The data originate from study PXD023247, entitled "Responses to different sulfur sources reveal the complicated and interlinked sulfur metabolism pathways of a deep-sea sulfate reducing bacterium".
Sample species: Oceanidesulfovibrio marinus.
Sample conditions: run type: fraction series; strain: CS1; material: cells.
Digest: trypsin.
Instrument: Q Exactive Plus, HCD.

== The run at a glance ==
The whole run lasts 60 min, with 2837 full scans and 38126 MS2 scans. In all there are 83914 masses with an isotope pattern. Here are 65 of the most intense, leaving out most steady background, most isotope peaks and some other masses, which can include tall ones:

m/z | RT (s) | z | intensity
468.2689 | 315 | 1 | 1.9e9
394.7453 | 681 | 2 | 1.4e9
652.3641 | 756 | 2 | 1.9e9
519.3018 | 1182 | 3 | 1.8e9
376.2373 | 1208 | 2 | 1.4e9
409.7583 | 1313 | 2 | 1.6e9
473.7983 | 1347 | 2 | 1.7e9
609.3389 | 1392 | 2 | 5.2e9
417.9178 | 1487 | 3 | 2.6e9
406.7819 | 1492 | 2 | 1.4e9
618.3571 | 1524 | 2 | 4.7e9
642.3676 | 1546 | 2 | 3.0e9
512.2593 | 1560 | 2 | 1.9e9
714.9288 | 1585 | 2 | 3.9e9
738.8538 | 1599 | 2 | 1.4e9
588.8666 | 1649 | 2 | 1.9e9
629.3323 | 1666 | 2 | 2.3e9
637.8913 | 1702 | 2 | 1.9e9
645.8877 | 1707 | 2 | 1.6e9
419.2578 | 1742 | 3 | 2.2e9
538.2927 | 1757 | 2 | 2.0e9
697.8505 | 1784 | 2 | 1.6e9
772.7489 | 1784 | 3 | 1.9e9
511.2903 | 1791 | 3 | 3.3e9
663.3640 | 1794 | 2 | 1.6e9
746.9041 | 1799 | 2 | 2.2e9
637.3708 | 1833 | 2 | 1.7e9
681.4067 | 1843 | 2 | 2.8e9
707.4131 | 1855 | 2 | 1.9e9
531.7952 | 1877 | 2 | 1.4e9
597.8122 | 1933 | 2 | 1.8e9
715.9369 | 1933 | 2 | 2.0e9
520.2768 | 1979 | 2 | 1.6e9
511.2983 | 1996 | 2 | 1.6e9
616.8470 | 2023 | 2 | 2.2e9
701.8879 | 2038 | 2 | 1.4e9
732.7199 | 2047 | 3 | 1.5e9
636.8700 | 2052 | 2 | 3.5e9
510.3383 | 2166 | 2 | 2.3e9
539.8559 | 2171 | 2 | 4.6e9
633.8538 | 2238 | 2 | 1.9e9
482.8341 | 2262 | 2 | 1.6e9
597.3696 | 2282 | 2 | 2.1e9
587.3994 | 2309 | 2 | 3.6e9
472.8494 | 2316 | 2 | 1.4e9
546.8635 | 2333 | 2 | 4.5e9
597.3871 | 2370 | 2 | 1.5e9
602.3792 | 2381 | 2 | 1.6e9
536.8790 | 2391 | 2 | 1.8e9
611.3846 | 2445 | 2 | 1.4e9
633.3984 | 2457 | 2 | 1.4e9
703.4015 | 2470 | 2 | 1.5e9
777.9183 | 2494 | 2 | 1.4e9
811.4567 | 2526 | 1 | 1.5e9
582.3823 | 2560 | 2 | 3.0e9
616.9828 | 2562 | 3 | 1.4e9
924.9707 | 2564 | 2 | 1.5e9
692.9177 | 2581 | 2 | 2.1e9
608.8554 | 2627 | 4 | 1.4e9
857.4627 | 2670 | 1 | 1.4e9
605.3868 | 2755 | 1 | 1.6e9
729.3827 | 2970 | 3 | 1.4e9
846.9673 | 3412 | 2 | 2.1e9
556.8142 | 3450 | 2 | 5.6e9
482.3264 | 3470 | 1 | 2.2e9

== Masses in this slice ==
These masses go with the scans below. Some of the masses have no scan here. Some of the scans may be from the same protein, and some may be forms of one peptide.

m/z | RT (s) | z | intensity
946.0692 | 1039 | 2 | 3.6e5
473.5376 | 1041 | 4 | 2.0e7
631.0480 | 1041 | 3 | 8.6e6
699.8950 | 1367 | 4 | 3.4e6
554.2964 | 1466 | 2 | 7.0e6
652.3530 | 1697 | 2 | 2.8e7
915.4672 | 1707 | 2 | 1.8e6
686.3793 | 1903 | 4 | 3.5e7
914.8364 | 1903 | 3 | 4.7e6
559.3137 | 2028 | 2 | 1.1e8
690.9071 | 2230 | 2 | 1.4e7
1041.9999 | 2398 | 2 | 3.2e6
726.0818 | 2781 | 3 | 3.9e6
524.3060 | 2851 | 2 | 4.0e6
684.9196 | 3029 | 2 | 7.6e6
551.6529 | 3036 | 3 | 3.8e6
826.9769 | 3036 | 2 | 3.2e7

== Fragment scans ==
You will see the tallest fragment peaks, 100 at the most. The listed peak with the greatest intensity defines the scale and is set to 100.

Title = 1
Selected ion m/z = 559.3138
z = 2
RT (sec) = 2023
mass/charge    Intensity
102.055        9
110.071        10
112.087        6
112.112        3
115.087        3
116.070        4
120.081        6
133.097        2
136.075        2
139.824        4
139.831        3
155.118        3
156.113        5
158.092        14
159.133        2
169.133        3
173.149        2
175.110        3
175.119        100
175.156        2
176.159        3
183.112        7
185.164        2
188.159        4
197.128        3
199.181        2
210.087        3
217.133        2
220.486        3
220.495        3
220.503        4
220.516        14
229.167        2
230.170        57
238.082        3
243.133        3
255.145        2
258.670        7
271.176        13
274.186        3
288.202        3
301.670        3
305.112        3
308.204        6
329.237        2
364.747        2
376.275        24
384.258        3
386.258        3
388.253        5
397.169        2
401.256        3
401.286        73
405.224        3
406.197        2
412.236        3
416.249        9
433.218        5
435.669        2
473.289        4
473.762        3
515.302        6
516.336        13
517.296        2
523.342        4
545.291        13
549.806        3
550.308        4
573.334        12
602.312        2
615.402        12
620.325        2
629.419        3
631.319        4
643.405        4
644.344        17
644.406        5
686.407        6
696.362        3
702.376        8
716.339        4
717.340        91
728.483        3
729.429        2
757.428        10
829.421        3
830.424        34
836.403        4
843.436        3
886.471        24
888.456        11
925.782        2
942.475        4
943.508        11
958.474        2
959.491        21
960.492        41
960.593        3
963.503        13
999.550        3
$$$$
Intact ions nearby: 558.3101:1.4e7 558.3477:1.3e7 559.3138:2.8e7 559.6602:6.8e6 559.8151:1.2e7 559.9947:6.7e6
Peptide: (+229.16)-WEGDIIR
Est. probability: 99%
Other candidates: none
Protein: Type IV pilus secretin PilQ (pilQ, A0A6P1ZIH4)
Peak labels: imm E (102.055) | imm R-NH3 (112.087) | y1-NH3 (158.092) | y1 (175.119) | whole tag (230.170) | y2-NH3 (271.176) | y2 (288.202) | y3-NH3 (384.258) | a1 (388.253) | y3 (401.286) | b1 (416.249) | a2 (517.296) | b2 (545.291) | parent-H2O++ (550.308) | y5 (573.334) | b3 (602.312) | y6 (702.376) | b4 (717.340) | b5 (830.424) | b6 (943.508)

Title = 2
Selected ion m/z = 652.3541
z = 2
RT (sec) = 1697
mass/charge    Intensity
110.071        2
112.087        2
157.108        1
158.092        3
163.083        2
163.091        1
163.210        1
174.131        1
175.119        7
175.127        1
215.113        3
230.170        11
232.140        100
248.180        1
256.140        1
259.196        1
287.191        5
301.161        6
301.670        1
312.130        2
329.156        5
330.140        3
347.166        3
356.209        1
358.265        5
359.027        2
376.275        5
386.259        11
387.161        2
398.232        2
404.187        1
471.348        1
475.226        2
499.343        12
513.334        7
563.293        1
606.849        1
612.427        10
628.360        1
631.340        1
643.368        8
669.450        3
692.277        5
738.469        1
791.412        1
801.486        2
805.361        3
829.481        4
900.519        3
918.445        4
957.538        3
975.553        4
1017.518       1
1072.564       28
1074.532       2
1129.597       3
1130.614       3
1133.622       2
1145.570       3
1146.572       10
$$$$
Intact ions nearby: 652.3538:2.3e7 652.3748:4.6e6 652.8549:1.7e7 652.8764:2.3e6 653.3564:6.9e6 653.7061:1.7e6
Peptide: (+229.16)-GVLLGC(+57.02)AGN(+0.98)GR
Est. probability: 99%
Other candidates: none
Protein: SDR family oxidoreductase (E8L03_11170, A0ABX6NFR1)
Peak labels: imm R-NH3 (112.087) | y1-H2O (157.108) | y1-NH3 (158.092) | y1 (175.119) | y2-NH3 (215.113) | whole tag (230.170) | y2 (232.140) | a1 (259.196) | b1 (287.191) | y3-H2O (329.156) | y3-NH3 (330.140) | y3 (347.166) | a2 (358.265) | b2 (386.259) | y4-NH3 (387.161) | y4 (404.187) | a3 (471.348) | y5 (475.226) | b3 (499.343) | b4 (612.427) | b5 (669.450) | y7 (692.277) | a6 (801.486) | y8 (805.361) | b6 (829.481) | b7 (900.519) | y9 (918.445) | b8 (957.538) | y10 (1017.518) | b9 (1072.564)

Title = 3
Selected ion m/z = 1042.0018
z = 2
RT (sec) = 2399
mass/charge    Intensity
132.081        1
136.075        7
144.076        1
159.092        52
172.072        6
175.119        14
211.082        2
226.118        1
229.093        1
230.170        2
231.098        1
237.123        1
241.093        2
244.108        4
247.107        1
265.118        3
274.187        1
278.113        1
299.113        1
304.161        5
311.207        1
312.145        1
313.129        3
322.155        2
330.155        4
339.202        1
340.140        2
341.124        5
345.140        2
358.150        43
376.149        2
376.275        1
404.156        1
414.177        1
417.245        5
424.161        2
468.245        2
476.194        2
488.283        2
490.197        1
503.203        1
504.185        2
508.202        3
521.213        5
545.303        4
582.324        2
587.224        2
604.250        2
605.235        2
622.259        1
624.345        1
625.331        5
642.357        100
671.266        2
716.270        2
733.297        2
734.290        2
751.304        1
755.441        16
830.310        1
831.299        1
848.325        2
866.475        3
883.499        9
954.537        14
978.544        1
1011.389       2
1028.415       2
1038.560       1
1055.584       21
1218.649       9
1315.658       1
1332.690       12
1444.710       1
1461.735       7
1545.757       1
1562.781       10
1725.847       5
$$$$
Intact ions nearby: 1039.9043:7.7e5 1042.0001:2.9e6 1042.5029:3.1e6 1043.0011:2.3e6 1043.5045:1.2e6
Peptide: NGWYTENYTAQIPGALER
Est. probability: 99%
Other candidates: none
Protein: SDR family oxidoreductase (E8L03_11170, A0ABX6NFR1)
Peak labels: imm Y (136.075) | a2 (144.076) | imm W (159.092) | b2 (172.072) | y1 (175.119) | int(PGA) (226.118) | int(TE) (231.098) | int(YT-CO) (237.123) | int(GW) (244.108) | int(YT-H2O) (247.107) | int(YT) (265.118) | int(NY) (278.113) | y2 (304.161) | a3 (330.155) | int(QIP) (339.202) | b3-H2O (340.140) | b3-NH3 (341.124) | int(TEN) (345.140) | b3 (358.150) | y3 (417.245) | int(PGALE) (468.245) | y4 (488.283) | b4-H2O (503.203) | b4-NH3 (504.185) | int(YTEN) (508.202) | b4 (521.213) | y5 (545.303) | b5-H2O (604.250) | b5-NH3 (605.235) | b5 (622.259) | y6-H2O (624.345) | y6-NH3 (625.331) | y6 (642.357) | b6-H2O (733.297) | b6 (751.304) | y7 (755.441) | b7-NH3 (848.325) | y8-NH3 (866.475) | y8 (883.499) | y9 (954.537) | b8-NH3 (1011.389) | b8 (1028.415) | y10-NH3 (1038.560) | y10 (1055.584) | y11 (1218.649) | y12-NH3 (1315.658) | y12 (1332.690) | y13-NH3 (1444.710) | y13 (1461.735) | y14-NH3 (1545.757) | y14 (1562.781) | y15 (1725.847)

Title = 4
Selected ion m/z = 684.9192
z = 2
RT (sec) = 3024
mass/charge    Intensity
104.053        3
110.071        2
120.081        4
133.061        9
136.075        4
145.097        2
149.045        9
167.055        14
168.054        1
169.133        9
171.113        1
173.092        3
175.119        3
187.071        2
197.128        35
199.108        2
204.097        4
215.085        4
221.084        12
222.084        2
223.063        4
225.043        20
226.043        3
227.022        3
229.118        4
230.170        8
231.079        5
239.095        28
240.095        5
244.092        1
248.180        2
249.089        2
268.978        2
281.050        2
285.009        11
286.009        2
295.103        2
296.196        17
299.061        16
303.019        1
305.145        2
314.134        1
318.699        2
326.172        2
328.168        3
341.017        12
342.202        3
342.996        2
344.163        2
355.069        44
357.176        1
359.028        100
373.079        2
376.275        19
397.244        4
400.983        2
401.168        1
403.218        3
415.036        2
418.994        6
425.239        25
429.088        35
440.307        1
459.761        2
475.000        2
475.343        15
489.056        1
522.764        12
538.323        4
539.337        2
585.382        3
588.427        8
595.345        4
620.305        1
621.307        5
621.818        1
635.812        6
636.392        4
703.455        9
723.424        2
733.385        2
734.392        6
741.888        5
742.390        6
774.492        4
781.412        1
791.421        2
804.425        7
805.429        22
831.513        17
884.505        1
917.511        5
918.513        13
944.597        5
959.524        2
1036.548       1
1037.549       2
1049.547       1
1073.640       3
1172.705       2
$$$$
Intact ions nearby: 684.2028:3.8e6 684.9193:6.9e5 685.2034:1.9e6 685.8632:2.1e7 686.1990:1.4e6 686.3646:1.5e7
Peptide: DIPVLGWLVK(+229.16)
Est. probability: 90%
Other candidates: none
Protein: Type IV pilus secretin PilQ (pilQ, A0A6P1ZIH4)
Peak labels: b2 (229.118) | whole tag (230.170) | b3 (326.172) | y1 (376.275) | a4 (397.244) | b4 (425.239) | y2 (475.343) | b5 (538.323) | y3 (588.427) | b6 (595.345)

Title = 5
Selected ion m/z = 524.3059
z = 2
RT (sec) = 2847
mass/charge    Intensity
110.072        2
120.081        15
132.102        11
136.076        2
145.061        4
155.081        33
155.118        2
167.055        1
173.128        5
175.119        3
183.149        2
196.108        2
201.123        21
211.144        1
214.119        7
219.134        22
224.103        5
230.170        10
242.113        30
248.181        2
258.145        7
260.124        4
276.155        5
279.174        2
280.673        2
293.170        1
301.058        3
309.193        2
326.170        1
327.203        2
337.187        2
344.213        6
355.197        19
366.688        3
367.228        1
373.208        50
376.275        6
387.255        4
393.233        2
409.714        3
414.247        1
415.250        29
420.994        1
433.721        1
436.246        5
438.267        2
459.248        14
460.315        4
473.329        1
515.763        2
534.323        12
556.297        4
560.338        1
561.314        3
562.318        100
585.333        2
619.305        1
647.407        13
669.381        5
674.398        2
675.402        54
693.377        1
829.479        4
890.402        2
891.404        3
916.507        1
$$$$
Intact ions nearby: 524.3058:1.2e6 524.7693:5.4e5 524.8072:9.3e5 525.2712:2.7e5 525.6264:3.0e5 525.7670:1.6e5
Peptide: (+229.16)-NAFIPGSL
Est. probability: 99%
Other candidates: none
Protein: Transcriptional regulator (DQK91_08110, A0A6P1ZIC0)
Peak labels: imm F (120.081) | y1 (132.102) | int(GS) (145.061) | int(PG) (155.081) | int(IP-CO) (183.149) | y2-H2O (201.123) | int(IP) (211.144) | y2 (219.134) | int(PGS-H2O) (224.103) | whole tag (230.170) | int(PGS) (242.113) | y3-H2O (258.145) | y3 (276.155) | b1 (344.213) | y4-H2O (355.197) | y4 (373.208) | a2 (387.255) | b2 (415.250) | a3 (534.323) | b3 (562.318) | a4 (647.407) | b4 (675.402) | b6 (829.479) | b7 (916.507)

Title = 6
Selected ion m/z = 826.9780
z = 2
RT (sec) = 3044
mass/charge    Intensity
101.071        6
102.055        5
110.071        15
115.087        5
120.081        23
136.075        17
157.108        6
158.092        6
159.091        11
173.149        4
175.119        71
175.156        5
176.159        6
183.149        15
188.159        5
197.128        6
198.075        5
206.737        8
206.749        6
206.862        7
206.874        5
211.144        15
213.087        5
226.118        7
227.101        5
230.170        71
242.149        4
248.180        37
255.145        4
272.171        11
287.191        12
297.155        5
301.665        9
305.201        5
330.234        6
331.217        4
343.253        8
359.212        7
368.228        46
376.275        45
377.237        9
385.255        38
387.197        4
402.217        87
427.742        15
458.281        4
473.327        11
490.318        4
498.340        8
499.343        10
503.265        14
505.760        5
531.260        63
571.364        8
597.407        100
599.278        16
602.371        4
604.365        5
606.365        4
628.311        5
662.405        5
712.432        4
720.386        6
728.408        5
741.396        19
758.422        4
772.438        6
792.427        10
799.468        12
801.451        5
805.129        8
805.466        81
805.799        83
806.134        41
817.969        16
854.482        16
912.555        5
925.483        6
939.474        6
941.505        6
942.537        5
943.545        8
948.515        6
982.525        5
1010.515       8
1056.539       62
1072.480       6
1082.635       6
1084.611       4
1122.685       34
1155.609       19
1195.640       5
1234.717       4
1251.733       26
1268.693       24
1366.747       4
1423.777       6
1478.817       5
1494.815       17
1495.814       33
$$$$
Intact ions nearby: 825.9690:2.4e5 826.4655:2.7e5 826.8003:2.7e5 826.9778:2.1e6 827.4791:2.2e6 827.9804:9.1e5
Peptide: (+229.16)-GDEPLISDVIPIR
Est. probability: 99%
Other candidates: none
Protein: Type IV pilus secretin PilQ (pilQ, A0A6P1ZIH4)
Peak labels: imm E (102.055) | y1-H2O (157.108) | y1-NH3 (158.092) | y1 (175.119) | int(PL-CO) (183.149) | int(PL) (211.144) | int(EP) (227.101) | whole tag (230.170) | b1 (287.191) | y3-NH3 (368.228) | y3 (385.255) | b2 (402.217) | y4 (498.340) | a3 (503.265) | b3 (531.260) | y5 (597.407) | b4 (628.311) | y6 (712.432) | b5 (741.396) | y7 (799.468) | parent-H2O++ (817.969) | b6 (854.482) | y8 (912.555) | b7 (941.505) | b8 (1056.539) | y10 (1122.685) | b9 (1155.609) | y11 (1251.733) | b10 (1268.693) | y12 (1366.747) | b12 (1478.817)

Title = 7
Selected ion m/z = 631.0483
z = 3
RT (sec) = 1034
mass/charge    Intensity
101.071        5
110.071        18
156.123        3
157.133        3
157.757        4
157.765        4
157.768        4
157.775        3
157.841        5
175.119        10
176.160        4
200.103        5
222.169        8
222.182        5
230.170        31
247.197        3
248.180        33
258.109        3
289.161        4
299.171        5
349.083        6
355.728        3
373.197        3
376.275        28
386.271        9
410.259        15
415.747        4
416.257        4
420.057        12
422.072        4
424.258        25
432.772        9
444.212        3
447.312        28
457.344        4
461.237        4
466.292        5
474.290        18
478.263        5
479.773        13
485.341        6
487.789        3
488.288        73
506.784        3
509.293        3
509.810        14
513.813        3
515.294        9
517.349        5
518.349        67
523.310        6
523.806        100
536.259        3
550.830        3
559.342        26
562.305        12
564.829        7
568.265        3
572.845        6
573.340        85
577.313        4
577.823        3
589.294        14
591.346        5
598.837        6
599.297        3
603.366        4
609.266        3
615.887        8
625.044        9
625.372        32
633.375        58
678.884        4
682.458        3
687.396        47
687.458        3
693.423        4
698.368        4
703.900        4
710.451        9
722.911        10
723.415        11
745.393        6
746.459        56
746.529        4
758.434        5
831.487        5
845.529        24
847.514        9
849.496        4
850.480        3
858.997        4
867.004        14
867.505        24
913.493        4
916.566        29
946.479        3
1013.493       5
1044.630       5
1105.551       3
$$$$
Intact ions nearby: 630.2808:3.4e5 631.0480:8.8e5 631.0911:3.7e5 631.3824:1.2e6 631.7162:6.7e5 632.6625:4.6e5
Peptide: (+229.16)-RVPQHQAVIDAAK(+229.16)
Est. probability: 99%
Other candidates: none
Protein: SDR family oxidoreductase (E8L03_11170, A0ABX6NFR1)
Peak labels: imm Q (101.071) | imm H (110.071) | int(QA) (200.103) | whole tag (230.170) | int(DAA) (258.109) | int(QAV) (299.171) | b4++ (355.728) | y1 (376.275) | b1 (386.271) | b5-NH3++ (415.747) | b5++ (424.258) | y2 (447.312) | a2 (457.344) | b6-NH3++ (479.773) | b2 (485.341) | b6++ (488.288) | y8-H2O++ (513.813) | b7-NH3++ (515.294) | y3 (518.349) | b7++ (523.806) | b8-NH3++ (564.829) | b8++ (573.340) | y9++ (591.346) | parent-H2O+++ (625.044) | parent-NH3+++ (625.372) | y4 (633.375) | b10-NH3++ (678.884) | a4 (682.458) | b10++ (687.396) | b4-NH3 (693.423) | y11++ (703.900) | b4 (710.451) | b11++ (722.911) | b11++ isotope (723.415) | y5 (746.459) | b12++ (758.434) | y6 (845.529) | b5 (847.514) | y7 (916.566) | y8 (1044.630)

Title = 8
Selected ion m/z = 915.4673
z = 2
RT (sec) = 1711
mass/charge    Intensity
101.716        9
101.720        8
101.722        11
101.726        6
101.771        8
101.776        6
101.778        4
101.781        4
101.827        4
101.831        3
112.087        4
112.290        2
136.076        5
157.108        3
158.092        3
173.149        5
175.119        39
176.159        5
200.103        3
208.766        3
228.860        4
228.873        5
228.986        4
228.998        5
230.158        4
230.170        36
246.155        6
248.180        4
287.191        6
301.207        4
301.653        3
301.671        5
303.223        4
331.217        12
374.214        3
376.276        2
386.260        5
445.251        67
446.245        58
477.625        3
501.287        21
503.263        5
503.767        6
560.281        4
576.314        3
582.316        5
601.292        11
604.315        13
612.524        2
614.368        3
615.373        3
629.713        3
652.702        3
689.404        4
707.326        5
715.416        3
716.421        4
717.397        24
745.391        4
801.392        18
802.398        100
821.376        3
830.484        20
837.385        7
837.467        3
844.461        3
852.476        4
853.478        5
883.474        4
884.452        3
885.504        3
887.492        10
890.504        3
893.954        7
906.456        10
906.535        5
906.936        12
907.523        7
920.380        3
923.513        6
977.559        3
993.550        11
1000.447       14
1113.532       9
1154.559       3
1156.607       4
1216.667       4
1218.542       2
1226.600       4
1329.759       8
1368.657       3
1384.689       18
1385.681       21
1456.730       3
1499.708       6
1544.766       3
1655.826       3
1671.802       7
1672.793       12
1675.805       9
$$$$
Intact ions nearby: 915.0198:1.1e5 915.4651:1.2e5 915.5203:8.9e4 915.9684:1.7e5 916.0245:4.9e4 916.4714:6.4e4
Peptide: (+229.16)-TDGTIIYYNDAQAR
Est. probability: 99%
Other candidates: none
Protein: Transcriptional regulator (DQK91_08110, A0A6P1ZIC0)
Peak labels: imm R-NH3 (112.087) | imm Y (136.076) | y1-H2O (157.108) | y1-NH3 (158.092) | y1 (175.119) | int(AQ) (200.103) | whole tag (230.170) | y2 (246.155) | a1 (303.223) | b1 (331.217) | y3 (374.214) | y4 (445.251) | b2 (446.245) | b3 (503.263) | y5 (560.281) | b4 (604.315) | a5 (689.404) | b5 (717.397) | b6 (830.484) | y7 (837.385) | parent-H2O++ (906.456) | b7 (993.550) | y8 (1000.447) | y9 (1113.532) | b8 (1156.607) | y10 (1226.600) | b10-NH3 (1368.657) | y12 (1384.689) | b10 (1385.681) | b11 (1456.730) | y13 (1499.708) | b13 (1655.826)

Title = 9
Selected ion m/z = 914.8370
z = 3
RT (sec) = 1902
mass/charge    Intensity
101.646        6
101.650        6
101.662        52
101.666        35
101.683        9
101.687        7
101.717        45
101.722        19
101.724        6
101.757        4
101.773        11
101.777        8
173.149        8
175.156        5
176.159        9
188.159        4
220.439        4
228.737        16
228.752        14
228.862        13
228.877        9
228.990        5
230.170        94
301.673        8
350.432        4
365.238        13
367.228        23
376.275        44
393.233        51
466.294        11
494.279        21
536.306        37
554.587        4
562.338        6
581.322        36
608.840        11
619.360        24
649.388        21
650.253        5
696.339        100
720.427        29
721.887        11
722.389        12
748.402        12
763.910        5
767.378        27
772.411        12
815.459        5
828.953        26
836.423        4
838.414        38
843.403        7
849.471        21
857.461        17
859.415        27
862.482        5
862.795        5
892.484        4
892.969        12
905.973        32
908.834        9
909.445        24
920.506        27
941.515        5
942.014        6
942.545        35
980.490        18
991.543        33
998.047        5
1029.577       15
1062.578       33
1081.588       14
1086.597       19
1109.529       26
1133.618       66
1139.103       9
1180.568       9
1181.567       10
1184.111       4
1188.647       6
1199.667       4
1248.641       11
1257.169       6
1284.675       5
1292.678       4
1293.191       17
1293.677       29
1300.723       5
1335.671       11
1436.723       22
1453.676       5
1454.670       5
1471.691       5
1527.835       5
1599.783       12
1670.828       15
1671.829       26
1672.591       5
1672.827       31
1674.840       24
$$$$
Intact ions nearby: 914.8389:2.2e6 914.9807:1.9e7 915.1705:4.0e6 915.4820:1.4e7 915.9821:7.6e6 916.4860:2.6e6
Peptide: (+229.16)-HVDYDK(+229.16)PETLGPALEGGEK(+229.16)
Est. probability: 99%
Other candidates: none
Protein: SDR family oxidoreductase (E8L03_11170, A0ABX6NFR1)
Peak labels: whole tag (230.170) | y4-NH3++ (301.673) | b1 (367.228) | y1 (376.275) | b2 (466.294) | y3 (562.338) | b3 (581.322) | b6++ (608.840) | y4 (619.360) | b8++ (721.887) | b8++ isotope (722.389) | y5 (748.402) | y13++ (763.910) | b9++ (772.411) | b10++ (828.953) | b11++ (857.461) | b5 (859.415) | parent-H2O+++ (908.834) | b13++ (941.515) | b13++ isotope (942.014) | y14++ (942.545) | y15-NH3++ (991.543) | b14++ (998.047) | y8 (1029.577) | b15++ (1062.578) | y16++ (1081.588) | y9 (1086.597) | y17++ (1139.103) | b18++ (1184.111) | y18++ (1188.647) | y10 (1199.667) | y11 (1300.723)
Probably co-isolated: (+229.16)-YTSDAAAAEALC(+57.02)K(+229.16)/2 at m/z 914.98, with b2 (494.279) | y2 (536.306) | y3 (649.388) | b4 (696.339) | y4 (720.427) | b5 (767.378) | b6 (838.414) | y5 (849.471) | b7 (909.445) | y6 (920.506) | b8 (980.490) | b9 (1109.529) | y9 (1133.618) | b10 (1180.568) | y10 (1248.641) | y11 (1335.671) | y12 (1436.723) | b12 (1453.676)

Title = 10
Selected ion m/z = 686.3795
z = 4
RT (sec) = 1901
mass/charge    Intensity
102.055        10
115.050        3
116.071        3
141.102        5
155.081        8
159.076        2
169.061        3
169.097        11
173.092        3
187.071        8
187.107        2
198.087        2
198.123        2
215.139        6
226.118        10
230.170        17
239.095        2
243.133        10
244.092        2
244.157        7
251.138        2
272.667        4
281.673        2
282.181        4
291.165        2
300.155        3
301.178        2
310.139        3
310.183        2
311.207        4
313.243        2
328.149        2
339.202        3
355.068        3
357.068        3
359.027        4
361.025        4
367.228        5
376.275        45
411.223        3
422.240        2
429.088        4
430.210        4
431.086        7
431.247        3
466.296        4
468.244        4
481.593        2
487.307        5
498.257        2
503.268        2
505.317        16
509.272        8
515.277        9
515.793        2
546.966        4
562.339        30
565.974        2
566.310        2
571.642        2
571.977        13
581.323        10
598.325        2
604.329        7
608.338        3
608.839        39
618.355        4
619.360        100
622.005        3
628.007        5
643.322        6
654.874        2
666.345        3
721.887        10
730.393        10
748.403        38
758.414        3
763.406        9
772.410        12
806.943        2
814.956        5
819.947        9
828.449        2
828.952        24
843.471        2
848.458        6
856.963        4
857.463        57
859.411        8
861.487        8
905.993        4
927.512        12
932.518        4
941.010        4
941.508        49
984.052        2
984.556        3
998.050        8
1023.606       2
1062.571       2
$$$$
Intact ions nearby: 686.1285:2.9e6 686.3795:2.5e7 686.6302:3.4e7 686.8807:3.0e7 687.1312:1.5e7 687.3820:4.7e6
Same neutral mass as scan 9, in a different charge state and at about the same time. The peaks in common include that scan's b11++, b13++, b14++, b15++, y1, y3, y4 and y5.
Peptide: (+229.16)-HVDYDK(+229.16)PETLGPALEGGEK(+229.16)
Est. probability: 99%
Other candidates: none
Protein: SDR family oxidoreductase (E8L03_11170, A0ABX6NFR1)
Peak labels: imm E (102.055) | int(GG) (115.050) | int(PA-CO) (141.102) | int(GP) (155.081) | int(EG-CO) (159.076) | int(EG-H2O) (169.061) | int(PA) (169.097) | int(EG) (187.071) | int(TL) (215.139) | int(GPA) (226.118) | whole tag (230.170) | int(LE) (243.133) | int(EGG) (244.092) | y2-H2O++ (244.157) | y3-H2O++ (272.667) | y3++ (281.673) | int(PAL) (282.181) | b3++ (291.165) | int(LEG) (300.155) | y4-H2O++ (301.178) | int(PET-H2O) (310.139) | y4++ (310.183) | int(PET) (328.149) | int(LGPA) (339.202) | b1 (367.228) | y1 (376.275) | int(PALE) (411.223) | y6-H2O++ (422.240) | b5++ (430.210) | y6++ (431.247) | b2 (466.296) | int(PALEG) (468.244) | b8+++ (481.593) | y2-H2O (487.307) | int(PETLG) (498.257) | y2 (505.317) | b9+++ (515.277) | y3 (562.339) | b11+++ (571.977) | b3 (581.323) | b12+++ (604.329) | b6++ (608.839) | y4 (619.360) | b13+++ (628.007) | b8++ (721.887) | y5-H2O (730.393) | y5 (748.403) | b9-H2O++ (763.406) | b9++ (772.410) | b10-H2O++ (819.947) | b10++ (828.952) | y6-H2O (843.471) | b11-H2O++ (848.458) | b11++ (857.463) | b5 (859.411) | y6 (861.487) | b12++ (905.993) | y7 (932.518) | b13++ (941.508) | b14++ (998.050) | b15++ (1062.571)

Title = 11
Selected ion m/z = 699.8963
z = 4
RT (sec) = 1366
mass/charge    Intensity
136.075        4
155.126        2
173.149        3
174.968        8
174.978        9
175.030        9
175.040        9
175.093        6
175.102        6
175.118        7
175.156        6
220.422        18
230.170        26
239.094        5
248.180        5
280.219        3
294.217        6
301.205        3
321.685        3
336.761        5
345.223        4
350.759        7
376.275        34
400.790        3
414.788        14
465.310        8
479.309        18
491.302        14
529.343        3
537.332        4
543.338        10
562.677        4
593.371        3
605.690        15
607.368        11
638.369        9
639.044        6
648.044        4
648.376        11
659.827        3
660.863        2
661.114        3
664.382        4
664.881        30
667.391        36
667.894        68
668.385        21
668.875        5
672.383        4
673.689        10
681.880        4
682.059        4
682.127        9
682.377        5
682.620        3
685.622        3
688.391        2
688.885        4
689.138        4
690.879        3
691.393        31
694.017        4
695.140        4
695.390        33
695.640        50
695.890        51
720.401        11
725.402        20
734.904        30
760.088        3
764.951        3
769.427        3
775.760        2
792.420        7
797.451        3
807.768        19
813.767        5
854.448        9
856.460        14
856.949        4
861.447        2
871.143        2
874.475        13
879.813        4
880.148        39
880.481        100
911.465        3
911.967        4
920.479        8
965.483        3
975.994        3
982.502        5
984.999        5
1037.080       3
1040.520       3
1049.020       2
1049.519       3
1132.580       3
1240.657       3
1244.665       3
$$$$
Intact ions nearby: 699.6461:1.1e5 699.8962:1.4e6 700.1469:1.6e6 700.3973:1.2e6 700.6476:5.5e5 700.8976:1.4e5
Peptide: (+229.16)-K(+229.16)LQEQQDK(+229.16)EQESFDK(+229.16)
Est. probability: 99%
Other candidates: none
Protein: Type IV pilus secretin PilQ (pilQ, A0A6P1ZIH4)
Peak labels: whole tag (230.170) | b1++ (294.217) | b2++ (350.759) | y1 (376.275) | b3++ (414.788) | b4++ (479.309) | y2 (491.302) | b5++ (543.338) | b8+++ (562.677) | b9+++ (605.690) | b6++ (607.368) | y3 (638.369) | b10+++ (648.376) | b7++ (664.881) | b11+++ (691.393) | parent-H2O++++ (695.390) | parent-NH3++++ (695.640) | parent-NH3++++ isotope (695.890) | b12+++ (720.401) | y4 (725.402) | y8++ (734.904) | b13+++ (769.427) | y9++ (792.420) | b14+++ (807.768) | y5 (854.448) | y11-H2O++ (911.465) | y11-NH3++ (911.967) | y11++ (920.479) | y6-NH3 (965.483) | y12-H2O++ (975.994) | y6 (982.502) | y12++ (984.999) | y13-NH3++ (1040.520) | y13++ (1049.020) | y13++ isotope (1049.519)

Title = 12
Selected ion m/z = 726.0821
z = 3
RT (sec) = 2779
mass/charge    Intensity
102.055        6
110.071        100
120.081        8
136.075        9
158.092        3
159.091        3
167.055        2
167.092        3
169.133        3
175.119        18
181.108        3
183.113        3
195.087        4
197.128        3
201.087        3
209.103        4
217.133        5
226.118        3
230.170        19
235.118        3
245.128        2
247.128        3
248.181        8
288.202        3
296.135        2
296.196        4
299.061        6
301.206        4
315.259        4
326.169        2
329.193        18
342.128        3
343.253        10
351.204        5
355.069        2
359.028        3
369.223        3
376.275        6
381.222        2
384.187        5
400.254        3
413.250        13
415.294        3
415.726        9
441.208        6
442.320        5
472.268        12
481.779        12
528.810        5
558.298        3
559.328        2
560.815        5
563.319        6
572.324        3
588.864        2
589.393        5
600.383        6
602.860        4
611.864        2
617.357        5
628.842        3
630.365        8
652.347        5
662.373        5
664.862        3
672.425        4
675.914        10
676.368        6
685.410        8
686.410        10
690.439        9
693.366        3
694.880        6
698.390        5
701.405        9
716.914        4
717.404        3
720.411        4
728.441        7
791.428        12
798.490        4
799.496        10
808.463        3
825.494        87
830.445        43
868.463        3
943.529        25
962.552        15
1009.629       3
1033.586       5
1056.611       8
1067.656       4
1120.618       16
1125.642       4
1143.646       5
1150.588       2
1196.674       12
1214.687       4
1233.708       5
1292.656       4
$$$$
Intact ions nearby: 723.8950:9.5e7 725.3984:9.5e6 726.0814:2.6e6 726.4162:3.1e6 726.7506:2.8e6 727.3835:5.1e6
Peptide: (+229.16)-LSEAAEIISAHPQALQLR
Est. probability: 99%
Other candidates: none
Protein: Slipin family protein (DQK91_04150, A0A6P1ZNI5)
Peak labels: imm E (102.055) | imm H (110.071) | y1-NH3 (158.092) | y1 (175.119) | int(AH-CO) (181.108) | int(EA) (201.087) | int(AH) (209.103) | int(PQ) (226.118) | whole tag (230.170) | int(HP) (235.118) | y2 (288.202) | int(SAH) (296.135) | a1 (315.259) | b1 (343.253) | y7++ (413.250) | y8++ (481.779) | b3 (559.328) | y10++ (560.815) | y5 (600.383) | y11++ (617.357) | b4 (630.365) | b11++ (676.368) | b5 (701.405) | parent-NH3+++ (720.411) | y6 (728.441) | y7-NH3 (808.463) | y7 (825.494) | b6 (830.445) | b7 (943.529) | y8 (962.552) | y9 (1033.586) | b8 (1056.611) | y10 (1120.618) | b9-H2O (1125.642) | b9 (1143.646) | b10-H2O (1196.674) | b10 (1214.687) | y11 (1233.708)

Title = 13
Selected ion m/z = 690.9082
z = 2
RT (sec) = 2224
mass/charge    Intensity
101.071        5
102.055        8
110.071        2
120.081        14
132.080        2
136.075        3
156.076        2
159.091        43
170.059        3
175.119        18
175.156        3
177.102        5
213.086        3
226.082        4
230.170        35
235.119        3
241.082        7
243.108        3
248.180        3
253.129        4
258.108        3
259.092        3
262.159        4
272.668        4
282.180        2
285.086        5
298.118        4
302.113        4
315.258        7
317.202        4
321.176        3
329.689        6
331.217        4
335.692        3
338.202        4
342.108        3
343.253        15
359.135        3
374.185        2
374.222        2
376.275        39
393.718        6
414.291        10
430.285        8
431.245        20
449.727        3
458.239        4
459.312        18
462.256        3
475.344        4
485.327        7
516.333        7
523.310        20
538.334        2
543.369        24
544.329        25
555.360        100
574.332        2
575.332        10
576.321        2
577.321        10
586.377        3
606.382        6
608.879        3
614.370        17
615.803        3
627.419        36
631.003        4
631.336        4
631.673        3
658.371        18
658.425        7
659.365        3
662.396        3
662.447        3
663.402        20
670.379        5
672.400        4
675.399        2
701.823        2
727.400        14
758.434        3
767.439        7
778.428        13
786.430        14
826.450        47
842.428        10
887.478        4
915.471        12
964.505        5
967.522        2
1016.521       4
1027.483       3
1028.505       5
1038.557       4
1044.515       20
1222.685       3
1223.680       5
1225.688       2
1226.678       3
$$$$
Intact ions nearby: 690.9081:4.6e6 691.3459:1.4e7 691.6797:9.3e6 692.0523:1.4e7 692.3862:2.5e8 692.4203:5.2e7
Peptide: (+229.16)-LAAEPDPLAVR
Est. probability: 99%
Other candidates: none
Protein: Aspartoacylase (E8L03_20120, A0ABX6NN76)
Peak labels: imm E (102.055) | y1 (175.119) | whole tag (230.170) | int(PLA) (282.180) | a1 (315.258) | b1 (343.253) | b2 (414.291) | b3 (485.327) | y5-NH3 (538.334) | y5 (555.360) | a4 (586.377) | b4 (614.370) | y7 (767.439) | b6 (826.450) | y9 (967.522) | y10 (1038.557)
Probably co-isolated: (+229.16)-SGGLNQEEWDGFM(+15.99)K(+229.16)/3 at m/z 691.35, with b2 (374.222) | y1 (376.275) | b3 (431.245) | y2 (523.310) | b4 (544.329) | b5 (658.371) | y3 (670.379) | y4 (727.400) | b6 (786.430) | y5 (842.428) | b7 (915.471) | y6 (1028.505) | b8 (1044.515)

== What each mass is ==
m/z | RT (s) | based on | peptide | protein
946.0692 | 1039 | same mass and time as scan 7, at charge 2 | (+229.16)-RVPQHQAVIDAAK(+229.16) | SDR family oxidoreductase (A0ABX6NFR1)
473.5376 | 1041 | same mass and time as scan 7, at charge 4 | (+229.16)-RVPQHQAVIDAAK(+229.16) | SDR family oxidoreductase (A0ABX6NFR1)
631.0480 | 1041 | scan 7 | (+229.16)-RVPQHQAVIDAAK(+229.16) | SDR family oxidoreductase (A0ABX6NFR1)
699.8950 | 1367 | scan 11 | (+229.16)-K(+229.16)LQEQQDK(+229.16)EQESFDK(+229.16) | pilQ
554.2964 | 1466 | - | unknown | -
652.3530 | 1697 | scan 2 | (+229.16)-GVLLGC(+57.02)AGN(+0.98)GR | SDR family oxidoreductase (A0ABX6NFR1)
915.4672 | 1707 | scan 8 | (+229.16)-TDGTIIYYNDAQAR | Transcriptional regulator (A0A6P1ZIC0)
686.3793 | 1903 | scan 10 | (+229.16)-HVDYDK(+229.16)PETLGPALEGGEK(+229.16) | SDR family oxidoreductase (A0ABX6NFR1)
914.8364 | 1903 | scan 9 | (+229.16)-HVDYDK(+229.16)PETLGPALEGGEK(+229.16) | SDR family oxidoreductase (A0ABX6NFR1)
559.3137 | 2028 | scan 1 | (+229.16)-WEGDIIR | pilQ
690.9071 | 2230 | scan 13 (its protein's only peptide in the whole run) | (+229.16)-LAAEPDPLAVR | Aspartoacylase (A0ABX6NN76) (rests on one peptide)
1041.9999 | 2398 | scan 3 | NGWYTENYTAQIPGALER | SDR family oxidoreductase (A0ABX6NFR1)
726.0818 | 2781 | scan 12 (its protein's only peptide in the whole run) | (+229.16)-LSEAAEIISAHPQALQLR | Slipin family protein (A0A6P1ZNI5) (rests on one peptide)
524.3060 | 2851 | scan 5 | (+229.16)-NAFIPGSL | Transcriptional regulator (A0A6P1ZIC0)
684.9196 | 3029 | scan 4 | DIPVLGWLVK(+229.16) | pilQ
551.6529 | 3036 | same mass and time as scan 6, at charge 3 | (+229.16)-GDEPLISDVIPIR | pilQ
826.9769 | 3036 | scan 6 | (+229.16)-GDEPLISDVIPIR | pilQ

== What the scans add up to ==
- Scans 1, 4, 6 and 11: 4 peptides of Type IV pilus secretin PilQ (pilQ, A0A6P1ZIH4). These scans cover residues 139-145, 174-186, 493-502 and 545-559 of its 569 residues.
- Scans 2, 3, 7, 9 and 10: 4 peptides of SDR family oxidoreductase (E8L03_11170, A0ABX6NFR1). These scans cover residues 50-68, 80-92 and 137-165 of its 282 residues.
- Scans 5 and 8: 2 peptides of Transcriptional regulator (DQK91_08110, A0A6P1ZIC0). These scans cover residues 52-65 and 551-558 of its 558 residues.